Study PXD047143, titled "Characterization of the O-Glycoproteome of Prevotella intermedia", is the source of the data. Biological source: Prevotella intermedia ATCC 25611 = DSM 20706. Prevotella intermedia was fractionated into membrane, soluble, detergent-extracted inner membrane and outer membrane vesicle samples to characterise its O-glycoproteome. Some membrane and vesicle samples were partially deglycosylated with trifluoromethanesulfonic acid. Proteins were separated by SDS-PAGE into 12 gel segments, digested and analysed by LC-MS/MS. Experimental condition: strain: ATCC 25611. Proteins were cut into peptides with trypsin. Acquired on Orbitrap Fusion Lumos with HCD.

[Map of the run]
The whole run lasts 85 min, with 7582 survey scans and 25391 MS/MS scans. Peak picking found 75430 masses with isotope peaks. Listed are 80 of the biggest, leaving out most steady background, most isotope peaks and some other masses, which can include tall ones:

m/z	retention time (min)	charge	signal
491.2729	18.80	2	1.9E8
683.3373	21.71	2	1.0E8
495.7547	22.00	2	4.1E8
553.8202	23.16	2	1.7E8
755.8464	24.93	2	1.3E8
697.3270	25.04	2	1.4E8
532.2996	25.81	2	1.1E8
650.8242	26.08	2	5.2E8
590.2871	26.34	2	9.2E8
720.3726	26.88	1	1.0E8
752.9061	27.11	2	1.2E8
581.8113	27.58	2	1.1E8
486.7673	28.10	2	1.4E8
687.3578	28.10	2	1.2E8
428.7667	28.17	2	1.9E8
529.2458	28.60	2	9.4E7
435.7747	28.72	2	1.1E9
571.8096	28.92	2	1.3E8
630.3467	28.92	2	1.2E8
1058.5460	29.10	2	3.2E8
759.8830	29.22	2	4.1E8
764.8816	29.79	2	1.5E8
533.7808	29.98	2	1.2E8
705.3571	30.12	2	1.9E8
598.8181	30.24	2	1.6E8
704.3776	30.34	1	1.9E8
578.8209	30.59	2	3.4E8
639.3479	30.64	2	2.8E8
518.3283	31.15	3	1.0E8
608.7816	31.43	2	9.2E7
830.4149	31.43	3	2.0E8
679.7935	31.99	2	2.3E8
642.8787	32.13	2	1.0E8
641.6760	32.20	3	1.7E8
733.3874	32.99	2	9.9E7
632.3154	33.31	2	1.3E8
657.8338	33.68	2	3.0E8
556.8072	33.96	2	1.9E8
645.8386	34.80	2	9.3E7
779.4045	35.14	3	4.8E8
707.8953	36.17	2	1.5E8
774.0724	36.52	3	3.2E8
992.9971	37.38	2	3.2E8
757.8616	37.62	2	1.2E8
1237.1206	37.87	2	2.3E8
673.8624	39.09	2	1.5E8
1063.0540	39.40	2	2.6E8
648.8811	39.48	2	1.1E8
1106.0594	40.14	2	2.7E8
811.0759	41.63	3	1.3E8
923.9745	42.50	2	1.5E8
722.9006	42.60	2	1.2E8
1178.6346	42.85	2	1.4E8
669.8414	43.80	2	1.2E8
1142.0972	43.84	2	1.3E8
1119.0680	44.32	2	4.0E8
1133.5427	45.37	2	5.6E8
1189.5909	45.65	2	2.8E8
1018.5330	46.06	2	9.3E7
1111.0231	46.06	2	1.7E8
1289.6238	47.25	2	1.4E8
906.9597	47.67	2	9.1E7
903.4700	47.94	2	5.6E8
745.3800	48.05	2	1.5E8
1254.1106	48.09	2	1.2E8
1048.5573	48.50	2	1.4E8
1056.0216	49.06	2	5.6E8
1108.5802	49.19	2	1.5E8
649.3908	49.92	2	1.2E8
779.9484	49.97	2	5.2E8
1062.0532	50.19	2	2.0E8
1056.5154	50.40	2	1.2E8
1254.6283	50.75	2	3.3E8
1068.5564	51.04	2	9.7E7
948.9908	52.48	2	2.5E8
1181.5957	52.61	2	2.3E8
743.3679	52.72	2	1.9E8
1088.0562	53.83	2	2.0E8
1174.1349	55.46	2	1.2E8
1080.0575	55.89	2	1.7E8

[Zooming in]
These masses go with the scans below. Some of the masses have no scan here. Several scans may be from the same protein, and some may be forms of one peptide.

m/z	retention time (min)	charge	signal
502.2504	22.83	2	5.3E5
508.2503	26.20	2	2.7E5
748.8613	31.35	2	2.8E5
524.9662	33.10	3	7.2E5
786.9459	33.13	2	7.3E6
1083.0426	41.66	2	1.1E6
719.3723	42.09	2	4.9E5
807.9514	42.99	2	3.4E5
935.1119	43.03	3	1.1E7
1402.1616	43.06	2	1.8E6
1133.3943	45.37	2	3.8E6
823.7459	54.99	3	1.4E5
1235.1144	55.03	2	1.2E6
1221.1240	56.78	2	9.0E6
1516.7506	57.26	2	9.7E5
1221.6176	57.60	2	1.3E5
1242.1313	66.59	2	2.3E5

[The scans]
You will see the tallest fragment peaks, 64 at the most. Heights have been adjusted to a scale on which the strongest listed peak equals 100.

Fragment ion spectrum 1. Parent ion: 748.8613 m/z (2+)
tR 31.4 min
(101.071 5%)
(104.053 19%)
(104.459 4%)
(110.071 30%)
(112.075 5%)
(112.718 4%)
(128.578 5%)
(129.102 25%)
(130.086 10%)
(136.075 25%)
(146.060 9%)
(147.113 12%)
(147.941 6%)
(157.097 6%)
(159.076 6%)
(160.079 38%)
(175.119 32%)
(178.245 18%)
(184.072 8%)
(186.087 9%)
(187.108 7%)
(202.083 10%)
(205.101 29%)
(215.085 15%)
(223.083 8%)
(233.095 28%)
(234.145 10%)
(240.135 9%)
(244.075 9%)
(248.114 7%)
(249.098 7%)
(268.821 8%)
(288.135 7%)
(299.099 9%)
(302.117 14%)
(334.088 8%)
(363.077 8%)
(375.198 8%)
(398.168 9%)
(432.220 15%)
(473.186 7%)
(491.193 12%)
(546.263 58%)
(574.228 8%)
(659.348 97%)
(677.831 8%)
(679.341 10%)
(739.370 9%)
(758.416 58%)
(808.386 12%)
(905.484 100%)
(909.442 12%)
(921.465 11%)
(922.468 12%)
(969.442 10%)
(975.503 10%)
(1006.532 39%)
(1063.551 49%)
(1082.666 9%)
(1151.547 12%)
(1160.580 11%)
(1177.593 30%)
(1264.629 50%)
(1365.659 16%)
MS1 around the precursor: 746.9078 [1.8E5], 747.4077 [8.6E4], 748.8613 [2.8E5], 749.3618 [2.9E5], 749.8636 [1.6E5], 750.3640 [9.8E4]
Candidate peptides:
1) MTSNGTFVINGAER (prob. 0.99)
From: DNA-directed RNA polymerase subunit beta (rpoB, A0A2D3LHQ5)
Explained peaks:
* 905.484 = y8
* 659.348 = y6
* 758.416 = y7
* 546.263 = y5
* 1264.629 = y12
* 1063.551 = y10
* 1006.532 = y9
* 175.119 = y1
* 1177.593 = y11
* 205.101 = a2
* 233.095 = b2
* 104.053 = immonium M
* 432.220 = y4
* 215.085 = b2-H2O
* 302.117 = b3-H2O
* 491.193 = b5
* 1160.580 = y11-NH3
* 202.083 = SN internal
* 574.228 = b6-H2O
* 184.072 = SN-H2O internal
* 375.198 = y3
* 473.186 = b5-H2O
* 159.076 = GT internal

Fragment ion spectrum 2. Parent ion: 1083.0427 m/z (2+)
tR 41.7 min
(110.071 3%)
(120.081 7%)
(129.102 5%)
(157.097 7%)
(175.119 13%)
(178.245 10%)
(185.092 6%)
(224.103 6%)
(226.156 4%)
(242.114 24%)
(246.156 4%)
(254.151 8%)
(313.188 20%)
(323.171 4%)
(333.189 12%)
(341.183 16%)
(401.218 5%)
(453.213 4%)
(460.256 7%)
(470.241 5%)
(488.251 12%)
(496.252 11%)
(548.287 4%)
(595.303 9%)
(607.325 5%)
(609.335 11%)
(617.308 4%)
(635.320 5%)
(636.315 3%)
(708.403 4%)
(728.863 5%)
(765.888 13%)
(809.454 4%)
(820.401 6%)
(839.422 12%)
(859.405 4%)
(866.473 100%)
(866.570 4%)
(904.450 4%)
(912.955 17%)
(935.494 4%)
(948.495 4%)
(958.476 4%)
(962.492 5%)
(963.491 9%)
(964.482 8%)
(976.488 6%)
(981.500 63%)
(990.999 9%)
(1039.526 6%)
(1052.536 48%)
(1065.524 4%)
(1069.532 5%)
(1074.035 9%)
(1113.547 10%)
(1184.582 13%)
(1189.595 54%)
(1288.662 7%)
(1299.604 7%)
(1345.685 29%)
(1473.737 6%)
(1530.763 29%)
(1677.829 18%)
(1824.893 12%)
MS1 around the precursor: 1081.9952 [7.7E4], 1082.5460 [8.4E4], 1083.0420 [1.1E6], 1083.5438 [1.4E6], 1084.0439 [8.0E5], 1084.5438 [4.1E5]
Candidate peptides:
1) SPGVFFGQGVHAN(+0.98)GTVLYSAR (prob. 0.99)
From: DNA-directed RNA polymerase subunit beta (rpoB, A0A2D3LHQ5)
Explained peaks:
* 866.473 = y8
* 981.500 = y9
* 1189.595 = y11
* 1052.536 = y10
* 1345.685 = y13
* 1530.763 = y15
* 242.114 = b3
* 313.188 = a4
* 1677.829 = y16
* 912.955 = y17(2+)
* 341.183 = b4
* 765.888 = y15(2+)
* 175.119 = y1
* 1184.582 = b12
* 1824.893 = y17
* 488.251 = b5
* 839.422 = y16(2+)
* 333.189 = y3
* 496.252 = y4
* 609.335 = y5
* 1113.547 = b11
* 963.491 = y9-H2O
* 1074.035 = p-H2O(2+)
* 595.303 = y11(2+)
* 990.999 = y19(2+)
* 254.151 = PGV internal
* 964.482 = y9-NH3
* 1288.662 = y12
* 1299.604 = b13
* 120.081 = immonium F
* 460.256 = a5
* 157.097 = a2
* 1473.737 = y14
* 820.401 = b8
* 1039.526 = y20(2+)
* 976.488 = b10
* 224.103 = b3-H2O
* 185.092 = b2
* 401.218 = PGVF internal
* 470.241 = b5-H2O
* 607.325 = a6
* 635.320 = b6
* 728.863 = y14-NH3(2+)
* 962.492 = y18(2+)
* 617.308 = b6-H2O
* 958.476 = b10-H2O
* 859.405 = b9-H2O
* 548.287 = PGVFF internal
* 948.495 = a10
* 323.171 = b4-H2O
* 904.450 = y17-NH3(2+)
* 708.403 = y6
* 809.454 = y7
* 246.156 = y2
* 636.315 = y12-NH3(2+)
* 110.071 = immonium H

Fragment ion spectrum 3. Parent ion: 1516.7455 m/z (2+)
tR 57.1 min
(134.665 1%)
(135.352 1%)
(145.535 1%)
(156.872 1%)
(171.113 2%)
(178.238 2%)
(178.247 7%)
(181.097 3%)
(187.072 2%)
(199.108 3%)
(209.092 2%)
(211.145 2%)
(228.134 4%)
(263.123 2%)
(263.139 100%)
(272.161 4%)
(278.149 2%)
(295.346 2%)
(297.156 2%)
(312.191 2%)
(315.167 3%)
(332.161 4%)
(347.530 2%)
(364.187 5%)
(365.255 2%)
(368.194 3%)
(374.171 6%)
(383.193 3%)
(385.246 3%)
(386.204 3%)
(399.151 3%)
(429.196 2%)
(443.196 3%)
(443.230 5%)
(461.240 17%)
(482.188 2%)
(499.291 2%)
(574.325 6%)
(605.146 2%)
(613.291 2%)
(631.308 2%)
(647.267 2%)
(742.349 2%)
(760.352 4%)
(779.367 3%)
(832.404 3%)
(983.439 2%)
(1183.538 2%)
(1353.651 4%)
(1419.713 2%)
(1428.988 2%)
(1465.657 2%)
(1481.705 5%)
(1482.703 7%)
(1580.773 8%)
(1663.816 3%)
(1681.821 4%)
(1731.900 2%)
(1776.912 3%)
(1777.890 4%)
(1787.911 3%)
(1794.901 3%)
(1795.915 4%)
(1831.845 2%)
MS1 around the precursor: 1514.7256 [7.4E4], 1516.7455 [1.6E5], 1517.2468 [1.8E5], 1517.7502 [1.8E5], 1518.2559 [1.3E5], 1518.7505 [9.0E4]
Candidate peptides: not identified

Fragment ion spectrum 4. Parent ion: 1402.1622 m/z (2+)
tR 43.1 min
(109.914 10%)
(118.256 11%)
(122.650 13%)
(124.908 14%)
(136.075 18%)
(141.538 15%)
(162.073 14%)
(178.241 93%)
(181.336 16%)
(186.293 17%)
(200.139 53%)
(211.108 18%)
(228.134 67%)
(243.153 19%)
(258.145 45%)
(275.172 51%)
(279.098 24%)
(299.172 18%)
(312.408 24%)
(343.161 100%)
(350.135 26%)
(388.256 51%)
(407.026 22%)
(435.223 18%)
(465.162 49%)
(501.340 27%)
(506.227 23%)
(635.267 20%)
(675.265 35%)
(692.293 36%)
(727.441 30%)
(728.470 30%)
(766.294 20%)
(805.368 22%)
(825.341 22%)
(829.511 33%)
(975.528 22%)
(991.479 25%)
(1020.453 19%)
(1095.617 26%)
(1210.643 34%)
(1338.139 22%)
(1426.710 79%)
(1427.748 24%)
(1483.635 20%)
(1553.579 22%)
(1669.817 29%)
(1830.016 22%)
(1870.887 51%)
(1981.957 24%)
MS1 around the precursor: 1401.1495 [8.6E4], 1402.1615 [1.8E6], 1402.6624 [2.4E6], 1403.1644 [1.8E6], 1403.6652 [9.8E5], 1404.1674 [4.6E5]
Candidate peptides:
1) NLDYEGIQSNGWTDDEHTNLLIQK (prob. 0.99)
From: DNA-directed RNA polymerase subunit beta (rpoB, A0A2D3LHQ5)
Explained peaks:
* 343.161 = b3
* 1426.710 = y12
* 228.134 = b2
* 200.139 = a2
* 275.172 = y2
* 388.256 = y3
* 1870.887 = y16
* 465.162 = DYEG internal
* 258.145 = y2-NH3
* 692.293 = b6
* 675.265 = b6-NH3
* 1210.643 = y10
* 829.511 = y7
* 728.470 = y6
* 1669.817 = y14
* 501.340 = y4
* 1095.617 = y9
* 350.135 = YEG internal
* 279.098 = DY internal
* 506.227 = b4
* 805.368 = b7
* 635.267 = b5
* 299.172 = GIQ internal
* 211.108 = b2-NH3
* 136.075 = immonium Y

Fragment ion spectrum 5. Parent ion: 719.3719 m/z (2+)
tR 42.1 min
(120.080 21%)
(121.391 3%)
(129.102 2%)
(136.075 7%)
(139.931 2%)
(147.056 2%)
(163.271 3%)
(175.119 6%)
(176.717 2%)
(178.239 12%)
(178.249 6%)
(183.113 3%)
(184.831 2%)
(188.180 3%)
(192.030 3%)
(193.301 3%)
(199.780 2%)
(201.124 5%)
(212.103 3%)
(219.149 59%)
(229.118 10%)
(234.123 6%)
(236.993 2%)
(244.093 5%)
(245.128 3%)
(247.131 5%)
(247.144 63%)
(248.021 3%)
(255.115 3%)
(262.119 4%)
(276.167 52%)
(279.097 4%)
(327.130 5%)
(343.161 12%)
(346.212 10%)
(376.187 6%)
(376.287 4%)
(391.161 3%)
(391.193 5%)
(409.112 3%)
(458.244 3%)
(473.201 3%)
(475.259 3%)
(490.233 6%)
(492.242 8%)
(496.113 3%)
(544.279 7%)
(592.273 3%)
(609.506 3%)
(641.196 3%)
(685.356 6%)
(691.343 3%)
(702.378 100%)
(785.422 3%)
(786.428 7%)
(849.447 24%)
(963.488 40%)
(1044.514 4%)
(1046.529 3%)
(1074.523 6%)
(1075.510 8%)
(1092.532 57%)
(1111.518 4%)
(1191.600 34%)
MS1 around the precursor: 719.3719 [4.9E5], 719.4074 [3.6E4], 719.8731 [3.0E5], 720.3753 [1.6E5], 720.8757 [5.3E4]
Candidate peptides:
1) VFVENFPITDTR (prob. 0.99)
From: DNA-directed RNA polymerase subunit beta (rpoB, A0A2D3LHQ5)
Explained peaks:
* 702.378 = y6
* 247.144 = b2
* 219.149 = a2
* 1092.532 = y9
* 276.167 = y2
* 963.488 = y8
* 1191.600 = y10
* 849.447 = y7
* 120.080 = immonium F
* 343.161 = VEN internal
* 229.118 = VE internal
* 346.212 = b3
* 492.242 = y4
* 1075.510 = y9-NH3
* 376.187 = FVE internal
* 175.119 = y1
* 685.356 = y6-NH3
* 234.123 = NF-CO internal
* 1074.523 = y9-H2O
* 490.233 = FVEN internal
* 391.193 = y3
* 244.093 = EN internal
* 201.124 = VE-CO internal
* 262.119 = NF internal
* 391.161 = ENF internal
* 475.259 = b4
* 245.128 = FP internal

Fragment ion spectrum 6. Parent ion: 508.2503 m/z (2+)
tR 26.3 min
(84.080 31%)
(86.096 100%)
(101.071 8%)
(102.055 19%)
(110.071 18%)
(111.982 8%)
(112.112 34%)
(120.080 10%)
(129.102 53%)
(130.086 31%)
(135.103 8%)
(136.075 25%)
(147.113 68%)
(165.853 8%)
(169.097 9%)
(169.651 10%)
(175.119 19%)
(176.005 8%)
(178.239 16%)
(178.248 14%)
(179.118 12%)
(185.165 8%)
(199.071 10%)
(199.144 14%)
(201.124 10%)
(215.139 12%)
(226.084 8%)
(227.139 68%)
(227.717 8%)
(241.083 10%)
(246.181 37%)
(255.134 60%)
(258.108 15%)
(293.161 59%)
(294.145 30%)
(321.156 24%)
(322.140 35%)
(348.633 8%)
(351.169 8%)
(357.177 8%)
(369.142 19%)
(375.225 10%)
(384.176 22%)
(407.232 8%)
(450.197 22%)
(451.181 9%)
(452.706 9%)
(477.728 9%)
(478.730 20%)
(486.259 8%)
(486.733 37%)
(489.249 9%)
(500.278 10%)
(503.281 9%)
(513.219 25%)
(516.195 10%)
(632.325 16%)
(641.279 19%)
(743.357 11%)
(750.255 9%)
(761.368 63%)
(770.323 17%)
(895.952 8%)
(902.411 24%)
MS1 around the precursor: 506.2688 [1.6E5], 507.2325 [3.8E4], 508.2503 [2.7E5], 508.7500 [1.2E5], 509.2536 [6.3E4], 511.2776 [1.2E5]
Candidate peptides:
1) (+26.02)-LDEEQEVK (prob. 0.80)
From: DNA-directed RNA polymerase subunit beta (rpoB, A0A2D3LHQ5), if the peptide is right
Explained peaks:
* 86.096 = immonium L/I
* 147.113 = y1
* 227.139 = a2
* 761.368 = y6
* 255.134 = b2
* 129.102 = y1-H2O
* 246.181 = y2
* 112.112 = a1
* 130.086 = y1-NH3
* 84.080 = immonium K-NH3
* 513.219 = b4
* 384.176 = b3
* 102.055 = immonium E
* 641.279 = b5
* 770.323 = b6
* 632.325 = y5
* 258.108 = EQ internal
* 743.357 = y6-H2O
* 375.225 = y3
* 516.195 = EEQE internal
* 503.281 = y4
* 357.177 = QEV internal
* 486.259 = y4-NH3
* 101.071 = immonium Q

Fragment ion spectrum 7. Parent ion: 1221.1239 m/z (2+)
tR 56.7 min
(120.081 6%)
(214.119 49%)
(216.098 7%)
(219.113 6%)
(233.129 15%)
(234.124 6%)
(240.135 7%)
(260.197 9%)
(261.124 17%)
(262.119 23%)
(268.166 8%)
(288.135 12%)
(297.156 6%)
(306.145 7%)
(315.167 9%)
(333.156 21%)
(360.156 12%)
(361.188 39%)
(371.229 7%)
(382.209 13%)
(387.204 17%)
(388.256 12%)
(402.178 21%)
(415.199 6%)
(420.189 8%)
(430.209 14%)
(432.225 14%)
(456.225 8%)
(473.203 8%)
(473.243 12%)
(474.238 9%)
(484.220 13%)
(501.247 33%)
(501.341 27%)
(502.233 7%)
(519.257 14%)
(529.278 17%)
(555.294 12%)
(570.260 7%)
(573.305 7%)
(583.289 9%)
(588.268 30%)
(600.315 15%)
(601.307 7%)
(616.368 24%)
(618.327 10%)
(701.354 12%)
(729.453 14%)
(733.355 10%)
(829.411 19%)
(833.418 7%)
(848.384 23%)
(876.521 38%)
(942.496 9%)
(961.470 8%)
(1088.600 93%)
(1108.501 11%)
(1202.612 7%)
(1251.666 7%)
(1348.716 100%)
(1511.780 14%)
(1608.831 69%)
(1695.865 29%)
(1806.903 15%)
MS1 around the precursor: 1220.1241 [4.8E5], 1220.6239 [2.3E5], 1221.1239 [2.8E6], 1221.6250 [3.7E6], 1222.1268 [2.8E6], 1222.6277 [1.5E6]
Candidate peptides:
1) VNFASVQSPYPYPDFLDLQLK (prob. 0.99)
From: DNA-directed RNA polymerase subunit beta (rpoB, A0A2D3LHQ5)
Explained peaks:
* 1348.716 = y11
* 1088.600 = y9
* 1608.831 = y13
* 214.119 = b2
* 361.188 = b3
* 876.521 = y7
* 501.247 = b5-H2O
* 588.268 = PDFLD internal
* 1695.865 = y14
* 501.341 = y4
* 616.368 = y5
* 262.119 = NF internal
* 333.156 = NFA internal
* 261.124 = PY internal
* 600.315 = b6-H2O
* 1806.903 = y15-NH3
* 233.129 = PY-CO internal
* 432.225 = b4
* 519.257 = b5
* 1511.780 = y12
* 729.453 = y6
* 701.354 = PDFLDL internal
* 388.256 = y3
* 473.243 = PDFL internal
* 360.156 = PDF internal
* 288.135 = FAS-H2O internal
* 618.327 = b6
* 733.355 = PYPDFL internal
* 315.167 = SVQ internal
* 260.197 = y2
* 473.203 = PYPD internal
* 420.189 = NFAS internal
* 1251.666 = y10
* 371.229 = y3-NH3
* 833.418 = b8
* 216.098 = QS internal
* 502.233 = b5-NH3
* 306.145 = FAS internal
* 415.199 = b4-NH3
* 219.113 = FA internal
* 120.081 = immonium F
* 297.156 = SVQ-H2O internal
* 234.124 = NF-CO internal

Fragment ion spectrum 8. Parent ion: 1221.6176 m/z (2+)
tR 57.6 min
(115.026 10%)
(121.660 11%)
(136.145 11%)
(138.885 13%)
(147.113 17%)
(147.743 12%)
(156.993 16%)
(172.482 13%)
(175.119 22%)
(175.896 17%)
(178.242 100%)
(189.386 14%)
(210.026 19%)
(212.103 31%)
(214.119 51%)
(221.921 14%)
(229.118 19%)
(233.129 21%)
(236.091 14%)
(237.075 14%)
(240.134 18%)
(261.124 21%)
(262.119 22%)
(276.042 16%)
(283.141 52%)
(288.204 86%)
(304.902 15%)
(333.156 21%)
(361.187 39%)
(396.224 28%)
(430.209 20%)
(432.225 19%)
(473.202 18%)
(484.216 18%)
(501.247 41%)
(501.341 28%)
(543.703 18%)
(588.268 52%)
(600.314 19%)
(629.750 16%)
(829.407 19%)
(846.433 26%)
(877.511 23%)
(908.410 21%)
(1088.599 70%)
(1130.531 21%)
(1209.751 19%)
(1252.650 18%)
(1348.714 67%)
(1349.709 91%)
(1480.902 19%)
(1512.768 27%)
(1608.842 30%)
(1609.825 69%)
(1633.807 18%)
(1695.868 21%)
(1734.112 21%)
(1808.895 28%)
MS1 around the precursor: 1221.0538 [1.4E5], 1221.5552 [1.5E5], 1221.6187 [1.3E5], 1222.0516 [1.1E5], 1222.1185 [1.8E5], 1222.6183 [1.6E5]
Compared with scan 7, this peptide measures about 0.99 Da heavier. Shared peaks include that scan's b2, b3, b4, y4, y9, y11, y13 and y14.
Candidate peptides:
1) VNFASVQ(+0.98)SPYPYPDFLDLQLK (prob. 0.55)
2) VNFASVQSPYPYPDFLDLQLK with an M+1 precursor (prob. 0.15)
From: DNA-directed RNA polymerase subunit beta (rpoB, A0A2D3LHQ5), if the peptide is right
Explained peaks (best match):
* 1349.709 = y11 13C
* 1088.599 = y9
* 1348.714 = y11
* 588.268 = PDFLD internal
* 214.119 = b2
* 501.247 = b5-H2O
* 361.187 = b3
* 1608.842 = y13
* 501.341 = y4
* 1695.868 = y14
* 333.156 = NFA internal
* 432.225 = b4
* 600.314 = b6-H2O
* 473.202 = PYPD internal
* 147.113 = y1

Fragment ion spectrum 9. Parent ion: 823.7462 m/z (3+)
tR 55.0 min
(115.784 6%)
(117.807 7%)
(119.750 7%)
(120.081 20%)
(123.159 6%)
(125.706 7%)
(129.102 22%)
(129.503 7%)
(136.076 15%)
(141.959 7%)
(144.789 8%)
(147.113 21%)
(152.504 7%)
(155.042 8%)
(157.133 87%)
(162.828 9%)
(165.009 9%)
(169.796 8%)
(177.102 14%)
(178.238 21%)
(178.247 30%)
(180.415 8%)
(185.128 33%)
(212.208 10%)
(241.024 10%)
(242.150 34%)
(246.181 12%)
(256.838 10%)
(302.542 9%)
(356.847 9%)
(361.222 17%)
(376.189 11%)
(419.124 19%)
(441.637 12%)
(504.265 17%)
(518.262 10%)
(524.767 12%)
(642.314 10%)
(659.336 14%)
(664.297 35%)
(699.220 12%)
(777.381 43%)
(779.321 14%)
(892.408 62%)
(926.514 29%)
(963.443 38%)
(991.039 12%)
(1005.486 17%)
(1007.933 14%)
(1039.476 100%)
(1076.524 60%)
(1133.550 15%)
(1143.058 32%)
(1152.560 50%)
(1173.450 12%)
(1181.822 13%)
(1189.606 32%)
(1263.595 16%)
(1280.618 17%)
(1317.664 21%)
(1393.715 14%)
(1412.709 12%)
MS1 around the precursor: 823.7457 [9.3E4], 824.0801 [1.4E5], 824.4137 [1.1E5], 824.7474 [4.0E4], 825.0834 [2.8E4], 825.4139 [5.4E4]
Candidate peptides:
1) AIGFESDKDILQIFDLC(+57.02)EEVK (prob. 0.99)
From: DNA-directed RNA polymerase subunit beta (rpoB, A0A2D3LHQ5)
Explained peaks:
* 1039.476 = y8
* 157.133 = a2
* 892.408 = y7
* 1076.524 = b10
* 1152.560 = y9
* 777.381 = y6
* 963.443 = b9
* 664.297 = y5
* 242.150 = b3
* 185.128 = b2
* 1143.058 = y19(2+)
* 1189.606 = b11
* 129.102 = y1-H2O
* 1317.664 = b12
* 147.113 = y1
* 120.081 = immonium F
* 419.124 = C(+57.02)EE internal
* 1280.618 = y10
* 504.265 = y4
* 1263.595 = y10-NH3
* 659.336 = b12(2+)
* 1393.715 = y11
* 246.181 = y2
* 376.189 = IFD internal
* 518.262 = b5

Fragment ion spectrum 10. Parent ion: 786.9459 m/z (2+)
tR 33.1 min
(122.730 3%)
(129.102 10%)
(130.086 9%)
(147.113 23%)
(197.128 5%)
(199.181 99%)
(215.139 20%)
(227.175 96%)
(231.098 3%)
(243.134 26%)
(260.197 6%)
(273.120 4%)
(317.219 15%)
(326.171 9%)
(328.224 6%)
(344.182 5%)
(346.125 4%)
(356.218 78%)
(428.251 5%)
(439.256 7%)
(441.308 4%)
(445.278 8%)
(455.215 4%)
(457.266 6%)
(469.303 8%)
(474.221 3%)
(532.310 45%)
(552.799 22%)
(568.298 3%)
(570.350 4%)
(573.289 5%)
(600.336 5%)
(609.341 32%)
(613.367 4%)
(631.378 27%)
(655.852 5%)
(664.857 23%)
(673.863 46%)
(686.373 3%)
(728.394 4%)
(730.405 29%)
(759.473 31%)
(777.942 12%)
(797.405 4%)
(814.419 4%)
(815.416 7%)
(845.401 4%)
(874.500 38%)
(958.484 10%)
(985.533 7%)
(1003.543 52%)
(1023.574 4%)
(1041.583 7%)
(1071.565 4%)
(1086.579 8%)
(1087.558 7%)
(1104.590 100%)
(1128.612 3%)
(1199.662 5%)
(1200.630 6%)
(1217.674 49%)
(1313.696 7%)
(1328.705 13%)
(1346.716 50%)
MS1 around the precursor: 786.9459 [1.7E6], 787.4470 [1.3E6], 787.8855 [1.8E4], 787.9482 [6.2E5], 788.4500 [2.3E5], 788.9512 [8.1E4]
Candidate peptides:
1) LLELTEDKVSQGIK (prob. 0.99)
From: DNA-directed RNA polymerase subunit beta (rpoB, A0A2D3LHQ5)
Explained peaks:
* 1104.590 = y10
* 199.181 = a2
* 227.175 = b2
* 356.218 = b3
* 1003.543 = y9
* 1346.716 = y12
* 1217.674 = y11
* 673.863 = y12(2+)
* 532.310 = y5
* 874.500 = y8
* 609.341 = y11(2+)
* 759.473 = y7
* 730.405 = y13(2+)
* 631.378 = y6
* 243.134 = LE internal
* 664.857 = y12-H2O(2+)
* 147.113 = y1
* 552.799 = y10(2+)
* 215.139 = LT internal
* 317.219 = y3
* 1328.705 = y12-H2O
* 777.942 = p-H2O(2+)
* 129.102 = y1-H2O
* 326.171 = ELT-H2O internal
* 130.086 = y1-NH3
* 445.278 = y4
* 1086.579 = y10-H2O
* 469.303 = b4
* 1313.696 = b12
* 1041.583 = b9
* 985.533 = y9-H2O
* 1087.558 = y10-NH3
* 457.266 = LELT internal
* 328.224 = a3
* 260.197 = y2
* 600.336 = y11-H2O(2+)
* 197.128 = LT-H2O internal
* 344.182 = ELT internal
* 428.251 = y4-NH3
* 1199.662 = y11-H2O
* 613.367 = y6-H2O
* 346.125 = TED internal
* 1023.574 = b9-H2O
* 570.350 = b5
* 814.419 = b7
* 441.308 = a4
* 273.120 = SQG internal
* 474.221 = TEDK internal
* 1128.612 = b10
* 231.098 = TE internal

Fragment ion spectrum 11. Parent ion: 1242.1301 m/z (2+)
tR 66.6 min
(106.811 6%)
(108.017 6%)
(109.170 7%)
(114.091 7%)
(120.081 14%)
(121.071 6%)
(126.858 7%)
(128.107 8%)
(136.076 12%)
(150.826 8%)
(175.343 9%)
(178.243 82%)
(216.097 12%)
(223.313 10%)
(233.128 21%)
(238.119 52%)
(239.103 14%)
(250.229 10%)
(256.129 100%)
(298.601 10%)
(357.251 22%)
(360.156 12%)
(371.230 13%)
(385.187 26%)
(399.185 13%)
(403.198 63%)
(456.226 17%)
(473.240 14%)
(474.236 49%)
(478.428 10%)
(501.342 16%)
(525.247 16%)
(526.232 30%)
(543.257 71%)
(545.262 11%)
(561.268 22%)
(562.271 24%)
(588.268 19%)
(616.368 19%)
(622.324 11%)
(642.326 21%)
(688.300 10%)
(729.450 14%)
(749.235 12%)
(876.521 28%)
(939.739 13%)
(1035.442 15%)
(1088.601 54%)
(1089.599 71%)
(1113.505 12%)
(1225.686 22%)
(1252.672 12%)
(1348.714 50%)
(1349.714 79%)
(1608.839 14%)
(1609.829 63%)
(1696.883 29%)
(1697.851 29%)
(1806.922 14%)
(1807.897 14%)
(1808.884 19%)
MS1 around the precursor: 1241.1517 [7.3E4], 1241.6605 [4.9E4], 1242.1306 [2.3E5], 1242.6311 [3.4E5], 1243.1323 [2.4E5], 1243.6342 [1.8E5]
Compared with scan 7, this peptide measures about 42.01 Da heavier. Recurring here: scan 7's y4, y5, y6, y7, y9, y11 and y13. Shifted by that mass: scan 7's b2 to 256.129, b3 to 403.198, b4 to 474.236, b5 to 561.268.
Candidate peptides:
1) (+42.01)-VNFASVQSPYPYPDFLDLQLK (prob. 0.85)
From: DNA-directed RNA polymerase subunit beta (rpoB, A0A2D3LHQ5)
Explained peaks:
* 256.129 = b2
* 1349.714 = y11 13C
* 543.257 = b5-H2O
* 1089.599 = y9 13C
* 403.198 = b3
* 1088.601 = y9
* 238.119 = b2-H2O
* 1348.714 = y11
* 474.236 = b4
* 876.521 = y7
* 385.187 = b3-H2O
* 561.268 = b5
* 642.326 = b6-H2O
* 588.268 = PDFLD internal
* 616.368 = y5
* 456.226 = b4-H2O
* 501.342 = y4
* 1608.839 = y13
* 239.103 = b2-NH3
* 729.450 = y6
* 473.240 = PDFL internal
* 120.081 = immonium F
* 371.230 = y3-NH3
* 216.097 = QS internal
* 136.076 = immonium Y
* 360.156 = PDF internal
* 114.091 = a1

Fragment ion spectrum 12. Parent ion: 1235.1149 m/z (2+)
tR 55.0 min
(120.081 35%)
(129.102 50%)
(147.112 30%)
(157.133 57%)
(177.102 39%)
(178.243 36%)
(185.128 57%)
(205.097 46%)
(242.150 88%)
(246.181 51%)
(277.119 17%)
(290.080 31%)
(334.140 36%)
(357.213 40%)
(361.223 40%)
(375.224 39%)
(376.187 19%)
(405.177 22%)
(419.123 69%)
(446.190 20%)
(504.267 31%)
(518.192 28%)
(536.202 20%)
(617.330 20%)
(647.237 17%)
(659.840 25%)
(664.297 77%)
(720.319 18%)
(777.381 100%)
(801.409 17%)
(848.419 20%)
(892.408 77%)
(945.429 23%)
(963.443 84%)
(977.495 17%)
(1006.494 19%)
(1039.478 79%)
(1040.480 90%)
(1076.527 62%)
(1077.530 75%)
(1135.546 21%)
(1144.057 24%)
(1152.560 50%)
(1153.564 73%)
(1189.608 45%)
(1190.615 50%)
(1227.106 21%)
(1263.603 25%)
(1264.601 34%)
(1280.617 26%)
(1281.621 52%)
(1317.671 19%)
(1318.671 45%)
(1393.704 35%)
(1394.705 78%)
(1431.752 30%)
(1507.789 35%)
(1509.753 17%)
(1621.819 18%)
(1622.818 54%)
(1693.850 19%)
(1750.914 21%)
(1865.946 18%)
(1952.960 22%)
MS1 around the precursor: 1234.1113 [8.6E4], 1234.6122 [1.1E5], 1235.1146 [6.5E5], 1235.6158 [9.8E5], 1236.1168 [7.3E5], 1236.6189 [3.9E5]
Same neutral mass as scan 9, in a different charge state and at about the same time. Shared peaks include that scan's y4, y5, y6, y7, y8, y9, y10 and y11.
Candidate peptides:
1) AIGFESDKDILQIFDLC(+57.02)EEVK (prob. 0.99)
From: DNA-directed RNA polymerase subunit beta (rpoB, A0A2D3LHQ5)
Explained peaks:
* 777.381 = y6
* 1040.480 = y8 13C
* 242.150 = b3
* 963.443 = b9
* 1039.478 = y8
* 664.297 = y5
* 892.408 = y7
* 1077.530 = b10 13C
* 419.123 = C(+57.02)EE internal
* 1076.527 = b10
* 157.133 = a2
* 185.128 = b2
* 246.181 = y2
* 129.102 = y1-H2O
* 1190.615 = b11 13C
* 1152.560 = y9
* 205.097 = GF internal
* 1189.608 = b11
* 357.213 = y3-H2O
* 177.102 = GF-CO internal
* 375.224 = y3
* 334.140 = GFE internal
* 120.081 = immonium F
* 1393.704 = y11
* 1264.601 = y10-NH3 13C
* 504.267 = y4
* 290.080 = C(+57.02)E internal
* 147.112 = y1
* 518.192 = DLC(+57.02)E internal
* 1280.617 = y10
* 1263.603 = y10-NH3
* 945.429 = b9-H2O
* 848.419 = b8
* 446.190 = SDKD internal
* 376.187 = IFD internal
* 1317.671 = b12
* 720.319 = b7
* 1621.819 = y13
* 277.119 = FE internal

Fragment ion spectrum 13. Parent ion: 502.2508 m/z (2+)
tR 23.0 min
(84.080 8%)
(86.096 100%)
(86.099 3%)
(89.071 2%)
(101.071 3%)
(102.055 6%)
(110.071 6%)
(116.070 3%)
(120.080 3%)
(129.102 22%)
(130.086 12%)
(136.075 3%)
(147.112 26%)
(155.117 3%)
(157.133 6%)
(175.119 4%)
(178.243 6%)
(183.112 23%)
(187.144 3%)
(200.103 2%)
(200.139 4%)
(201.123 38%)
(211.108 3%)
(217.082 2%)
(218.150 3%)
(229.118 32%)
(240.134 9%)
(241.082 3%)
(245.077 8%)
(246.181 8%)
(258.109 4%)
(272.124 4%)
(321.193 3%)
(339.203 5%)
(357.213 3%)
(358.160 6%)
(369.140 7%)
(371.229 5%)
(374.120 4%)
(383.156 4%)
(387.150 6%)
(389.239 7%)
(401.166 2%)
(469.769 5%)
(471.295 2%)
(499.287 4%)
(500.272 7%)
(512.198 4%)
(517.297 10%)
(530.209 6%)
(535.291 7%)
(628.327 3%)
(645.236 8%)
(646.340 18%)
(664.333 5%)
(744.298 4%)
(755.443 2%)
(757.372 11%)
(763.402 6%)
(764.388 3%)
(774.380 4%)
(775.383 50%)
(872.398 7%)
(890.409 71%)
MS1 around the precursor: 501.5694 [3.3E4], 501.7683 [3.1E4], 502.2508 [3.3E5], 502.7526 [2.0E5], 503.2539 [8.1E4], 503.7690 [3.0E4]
Candidate peptides:
1) LDEEQE(+14.02)VK (prob. 0.90)
From: DNA-directed RNA polymerase subunit beta (rpoB, A0A2D3LHQ5)
Explained peaks:
* 86.096 = immonium L/I
* 890.409 = y7
* 775.383 = y6
* 201.123 = a2
* 229.118 = b2
* 147.112 = y1
* 129.102 = y1-H2O
* 646.340 = y5
* 130.086 = y1-NH3
* 757.372 = y6-H2O
* 517.297 = y4
* 246.181 = y2
* 84.080 = immonium K-NH3
* 245.077 = DE internal
* 369.140 = EEQ-H2O internal
* 872.398 = y7-H2O
* 389.239 = y3
* 500.272 = y4-NH3
* 358.160 = b3
* 387.150 = EEQ internal
* 102.055 = immonium E
* 530.209 = EEQE(+14.02) internal
* 371.229 = y3-H2O
* 258.109 = EQ internal
* 383.156 = EQE(+14.02)-H2O internal
* 272.124 = QE(+14.02) internal
* 499.287 = y4-H2O
* 374.120 = DEE internal
* 628.327 = y5-H2O
* 211.108 = b2-H2O
* 101.071 = immonium Q
* 401.166 = EQE(+14.02) internal
* 217.082 = DE-CO internal

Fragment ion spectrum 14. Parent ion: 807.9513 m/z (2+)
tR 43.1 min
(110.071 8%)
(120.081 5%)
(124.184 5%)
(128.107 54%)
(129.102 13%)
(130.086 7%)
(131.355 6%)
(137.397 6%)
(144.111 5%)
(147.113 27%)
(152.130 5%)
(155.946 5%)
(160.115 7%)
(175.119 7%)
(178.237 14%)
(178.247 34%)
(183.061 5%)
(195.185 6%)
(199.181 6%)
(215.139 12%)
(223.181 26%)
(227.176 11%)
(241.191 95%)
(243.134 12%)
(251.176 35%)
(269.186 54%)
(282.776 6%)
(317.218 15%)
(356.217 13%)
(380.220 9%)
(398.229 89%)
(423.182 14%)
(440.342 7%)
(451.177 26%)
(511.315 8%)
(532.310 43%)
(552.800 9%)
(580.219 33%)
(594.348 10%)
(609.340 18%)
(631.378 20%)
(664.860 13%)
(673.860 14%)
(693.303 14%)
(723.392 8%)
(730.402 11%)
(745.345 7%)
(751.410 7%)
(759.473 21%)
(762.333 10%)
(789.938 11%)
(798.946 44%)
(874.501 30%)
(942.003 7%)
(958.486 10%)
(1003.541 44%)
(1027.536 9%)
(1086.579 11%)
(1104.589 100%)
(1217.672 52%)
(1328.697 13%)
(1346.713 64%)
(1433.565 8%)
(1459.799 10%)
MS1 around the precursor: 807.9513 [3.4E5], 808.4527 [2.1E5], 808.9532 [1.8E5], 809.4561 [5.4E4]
Relative to scan 10, the neutral mass is about 42.01 Da heavier. Recurring here: scan 10's y9, y10, y10(2+), y11, y11(2+), y12, y12(2+) and y13(2+). Shifted by that mass: that scan's b2 to 269.186, b3 to 398.229, b4 to 511.315.
Candidate peptides:
1) (+42.01)-LLELTEDKVSQGIK (prob. 0.65)
From: DNA-directed RNA polymerase subunit beta (rpoB, A0A2D3LHQ5), if the peptide is right
Explained peaks:
* 1104.589 = y10
* 241.191 = a2
* 398.229 = b3
* 1346.713 = y12
* 128.107 = a1
* 269.186 = b2
* 1217.672 = y11
* 798.946 = p-H2O(2+)
* 1003.541 = y9
* 532.310 = y5
* 251.176 = b2-H2O
* 874.501 = y8
* 147.113 = y1
* 759.473 = y7
* 631.378 = y6
* 609.340 = y11(2+)
* 317.218 = y3
* 673.860 = y12(2+)
* 129.102 = y1-H2O
* 664.860 = y12-H2O(2+)
* 356.217 = LEL internal
* 1328.697 = y12-H2O
* 215.139 = LT internal
* 243.134 = LE internal
* 1086.579 = y10-H2O
* 730.402 = y13(2+)
* 594.348 = b5-H2O
* 1459.799 = y13
* 380.220 = b3-H2O
* 552.800 = y10(2+)
* 723.392 = b6-H2O
* 511.315 = b4
* 130.086 = y1-NH3

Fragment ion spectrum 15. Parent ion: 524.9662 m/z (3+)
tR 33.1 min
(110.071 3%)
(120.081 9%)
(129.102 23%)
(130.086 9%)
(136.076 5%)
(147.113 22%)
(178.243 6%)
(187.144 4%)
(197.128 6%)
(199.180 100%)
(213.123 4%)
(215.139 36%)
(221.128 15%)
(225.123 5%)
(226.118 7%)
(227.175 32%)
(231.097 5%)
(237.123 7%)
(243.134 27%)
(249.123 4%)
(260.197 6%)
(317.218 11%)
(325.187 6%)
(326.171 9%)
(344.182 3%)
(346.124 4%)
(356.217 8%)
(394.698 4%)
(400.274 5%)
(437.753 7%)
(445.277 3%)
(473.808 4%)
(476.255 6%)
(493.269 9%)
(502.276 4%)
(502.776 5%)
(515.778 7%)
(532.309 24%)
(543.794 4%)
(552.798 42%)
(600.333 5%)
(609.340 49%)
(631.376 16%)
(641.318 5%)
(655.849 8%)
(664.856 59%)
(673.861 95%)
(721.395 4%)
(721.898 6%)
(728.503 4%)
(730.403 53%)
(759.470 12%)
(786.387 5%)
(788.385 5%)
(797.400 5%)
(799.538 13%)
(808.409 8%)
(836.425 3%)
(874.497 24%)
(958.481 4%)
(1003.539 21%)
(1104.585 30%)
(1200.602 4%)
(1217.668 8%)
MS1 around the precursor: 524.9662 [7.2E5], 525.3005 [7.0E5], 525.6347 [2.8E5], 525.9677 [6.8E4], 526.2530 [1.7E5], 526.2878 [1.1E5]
The same neutral mass as scan 10, at another charge and at about the same time. Shared peaks include scan 10's y8, y9, y10, y10(2+), y11, y11(2+), y12(2+) and y13(2+).
Candidate peptides:
1) LLELTEDKVSQGIK (prob. 0.99)
From: DNA-directed RNA polymerase subunit beta (rpoB, A0A2D3LHQ5)
Explained peaks:
* 199.180 = a2
* 673.861 = y12(2+)
* 664.856 = y12-H2O(2+)
* 730.403 = y13(2+)
* 609.340 = y11(2+)
* 552.798 = y10(2+)
* 215.139 = LT internal
* 227.175 = b2
* 1104.585 = y10
* 243.134 = LE internal
* 532.309 = y5
* 874.497 = y8
* 129.102 = y1-H2O
* 147.113 = y1
* 1003.539 = y9
* 631.376 = y6
* 759.470 = y7
* 317.218 = y3
* 130.086 = y1-NH3
* 493.269 = y9-H2O(2+)
* 326.171 = ELT-H2O internal
* 356.217 = b3
* 1217.668 = y11
* 437.753 = y8(2+)
* 260.197 = y2
* 721.898 = y13-H2O(2+) 13C
* 197.128 = LT-H2O internal
* 600.333 = y11-H2O(2+)
* 231.097 = TE internal
* 225.123 = LE-H2O internal
* 502.776 = y9(2+) 13C
* 187.144 = LT-CO internal
* 543.794 = y10-H2O(2+)
* 502.276 = y9(2+)
* 721.395 = y13-H2O(2+)
* 346.124 = TED internal
* 344.182 = ELT internal
* 445.277 = y4

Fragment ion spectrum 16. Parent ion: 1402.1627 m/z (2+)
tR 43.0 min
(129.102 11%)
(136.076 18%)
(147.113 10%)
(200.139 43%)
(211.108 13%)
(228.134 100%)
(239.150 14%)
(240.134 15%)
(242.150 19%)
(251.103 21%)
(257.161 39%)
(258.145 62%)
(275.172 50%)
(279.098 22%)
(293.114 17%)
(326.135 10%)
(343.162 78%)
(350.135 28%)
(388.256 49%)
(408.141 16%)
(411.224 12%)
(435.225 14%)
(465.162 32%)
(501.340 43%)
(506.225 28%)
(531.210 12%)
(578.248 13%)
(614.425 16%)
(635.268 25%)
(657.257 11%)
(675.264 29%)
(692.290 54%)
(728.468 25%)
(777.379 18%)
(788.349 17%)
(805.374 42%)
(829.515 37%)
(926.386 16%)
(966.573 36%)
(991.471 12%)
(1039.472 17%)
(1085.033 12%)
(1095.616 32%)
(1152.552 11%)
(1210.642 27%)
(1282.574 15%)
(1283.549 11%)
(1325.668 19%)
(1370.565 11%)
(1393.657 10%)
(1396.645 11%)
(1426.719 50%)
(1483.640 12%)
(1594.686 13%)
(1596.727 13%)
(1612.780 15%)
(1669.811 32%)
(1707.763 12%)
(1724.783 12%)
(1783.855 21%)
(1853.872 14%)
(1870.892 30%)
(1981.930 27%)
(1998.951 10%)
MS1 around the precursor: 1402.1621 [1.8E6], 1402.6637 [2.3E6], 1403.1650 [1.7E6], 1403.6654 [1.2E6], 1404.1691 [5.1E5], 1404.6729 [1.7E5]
The same precursor as scan 4 and at about the same time. Shared peaks include scan 4's y4, y6, y7, y9, y10, y12, y14 and y16.
Candidate peptides:
1) NLDYEGIQSNGWTDDEHTNLLIQK (prob. 0.99)
From: DNA-directed RNA polymerase subunit beta (rpoB, A0A2D3LHQ5)
Explained peaks:
* 228.134 = b2
* 343.162 = b3
* 258.145 = y2-NH3
* 692.290 = b6
* 1426.719 = y12
* 275.172 = y2
* 388.256 = y3
* 501.340 = y4
* 200.139 = a2
* 805.374 = b7
* 257.161 = y2-H2O
* 829.515 = y7
* 966.573 = y8
* 465.162 = DYEG internal
* 1669.811 = y14
* 1095.616 = y9
* 1870.892 = y16
* 675.264 = b6-NH3
* 350.135 = YEG internal
* 506.225 = b4
* 1210.642 = y10
* 1981.930 = y17-NH3
* 635.268 = b5
* 728.468 = y6
* 279.098 = DY internal
* 251.103 = DY-CO internal
* 1783.855 = y15
* 242.150 = IQ internal
* 1325.668 = y11
* 777.379 = a7
* 136.076 = immonium Y
* 293.114 = YE internal
* 788.349 = b7-NH3
* 408.141 = DYE internal
* 614.425 = y5
* 1853.872 = y16-NH3
* 211.108 = b2-NH3
* 1085.033 = y19(2+)
* 991.471 = y17-NH3(2+)
* 129.102 = y1-H2O
* 326.135 = b3-NH3
* 1998.951 = y17
* 1393.657 = p-NH3(2+)
* 147.113 = y1

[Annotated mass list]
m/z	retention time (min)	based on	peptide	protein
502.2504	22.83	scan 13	LDEEQE(+14.02)VK	rpoB
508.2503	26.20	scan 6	(+26.02)-LDEEQEVK (uncertain)	rpoB, if the peptide is right
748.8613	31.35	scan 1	MTSNGTFVINGAER	rpoB
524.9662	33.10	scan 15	LLELTEDKVSQGIK	rpoB
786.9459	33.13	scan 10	LLELTEDKVSQGIK	rpoB
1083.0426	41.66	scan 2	SPGVFFGQGVHAN(+0.98)GTVLYSAR	rpoB
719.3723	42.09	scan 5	VFVENFPITDTR	rpoB
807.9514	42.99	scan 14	(+42.01)-LLELTEDKVSQGIK (uncertain)	rpoB, if the peptide is right
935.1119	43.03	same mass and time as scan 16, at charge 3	NLDYEGIQSNGWTDDEHTNLLIQK	rpoB
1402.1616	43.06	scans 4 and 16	NLDYEGIQSNGWTDDEHTNLLIQK	rpoB
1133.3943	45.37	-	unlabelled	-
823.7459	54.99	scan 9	AIGFESDKDILQIFDLC(+57.02)EEVK	rpoB
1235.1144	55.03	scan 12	AIGFESDKDILQIFDLC(+57.02)EEVK	rpoB
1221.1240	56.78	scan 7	VNFASVQSPYPYPDFLDLQLK	rpoB
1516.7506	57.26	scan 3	unlabelled	-
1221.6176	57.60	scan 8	VNFASVQ(+0.98)SPYPYPDFLDLQLK (uncertain)	rpoB, if the peptide is right
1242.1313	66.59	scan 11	(+42.01)-VNFASVQSPYPYPDFLDLQLK	rpoB

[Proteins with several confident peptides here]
- Scans 1, 2, 4, 5, 7, 9, 10, 11, 12, 13, 15 and 16: 8 peptides of DNA-directed RNA polymerase subunit beta (rpoB, A0A2D3LHQ5). These scans cover residues 9-29, 52-63, 127-140, 149-169, 206-226, 920-927, 939-952 and 973-996 of its 1269 residues. Scans 6, 8 and 14 may belong here too.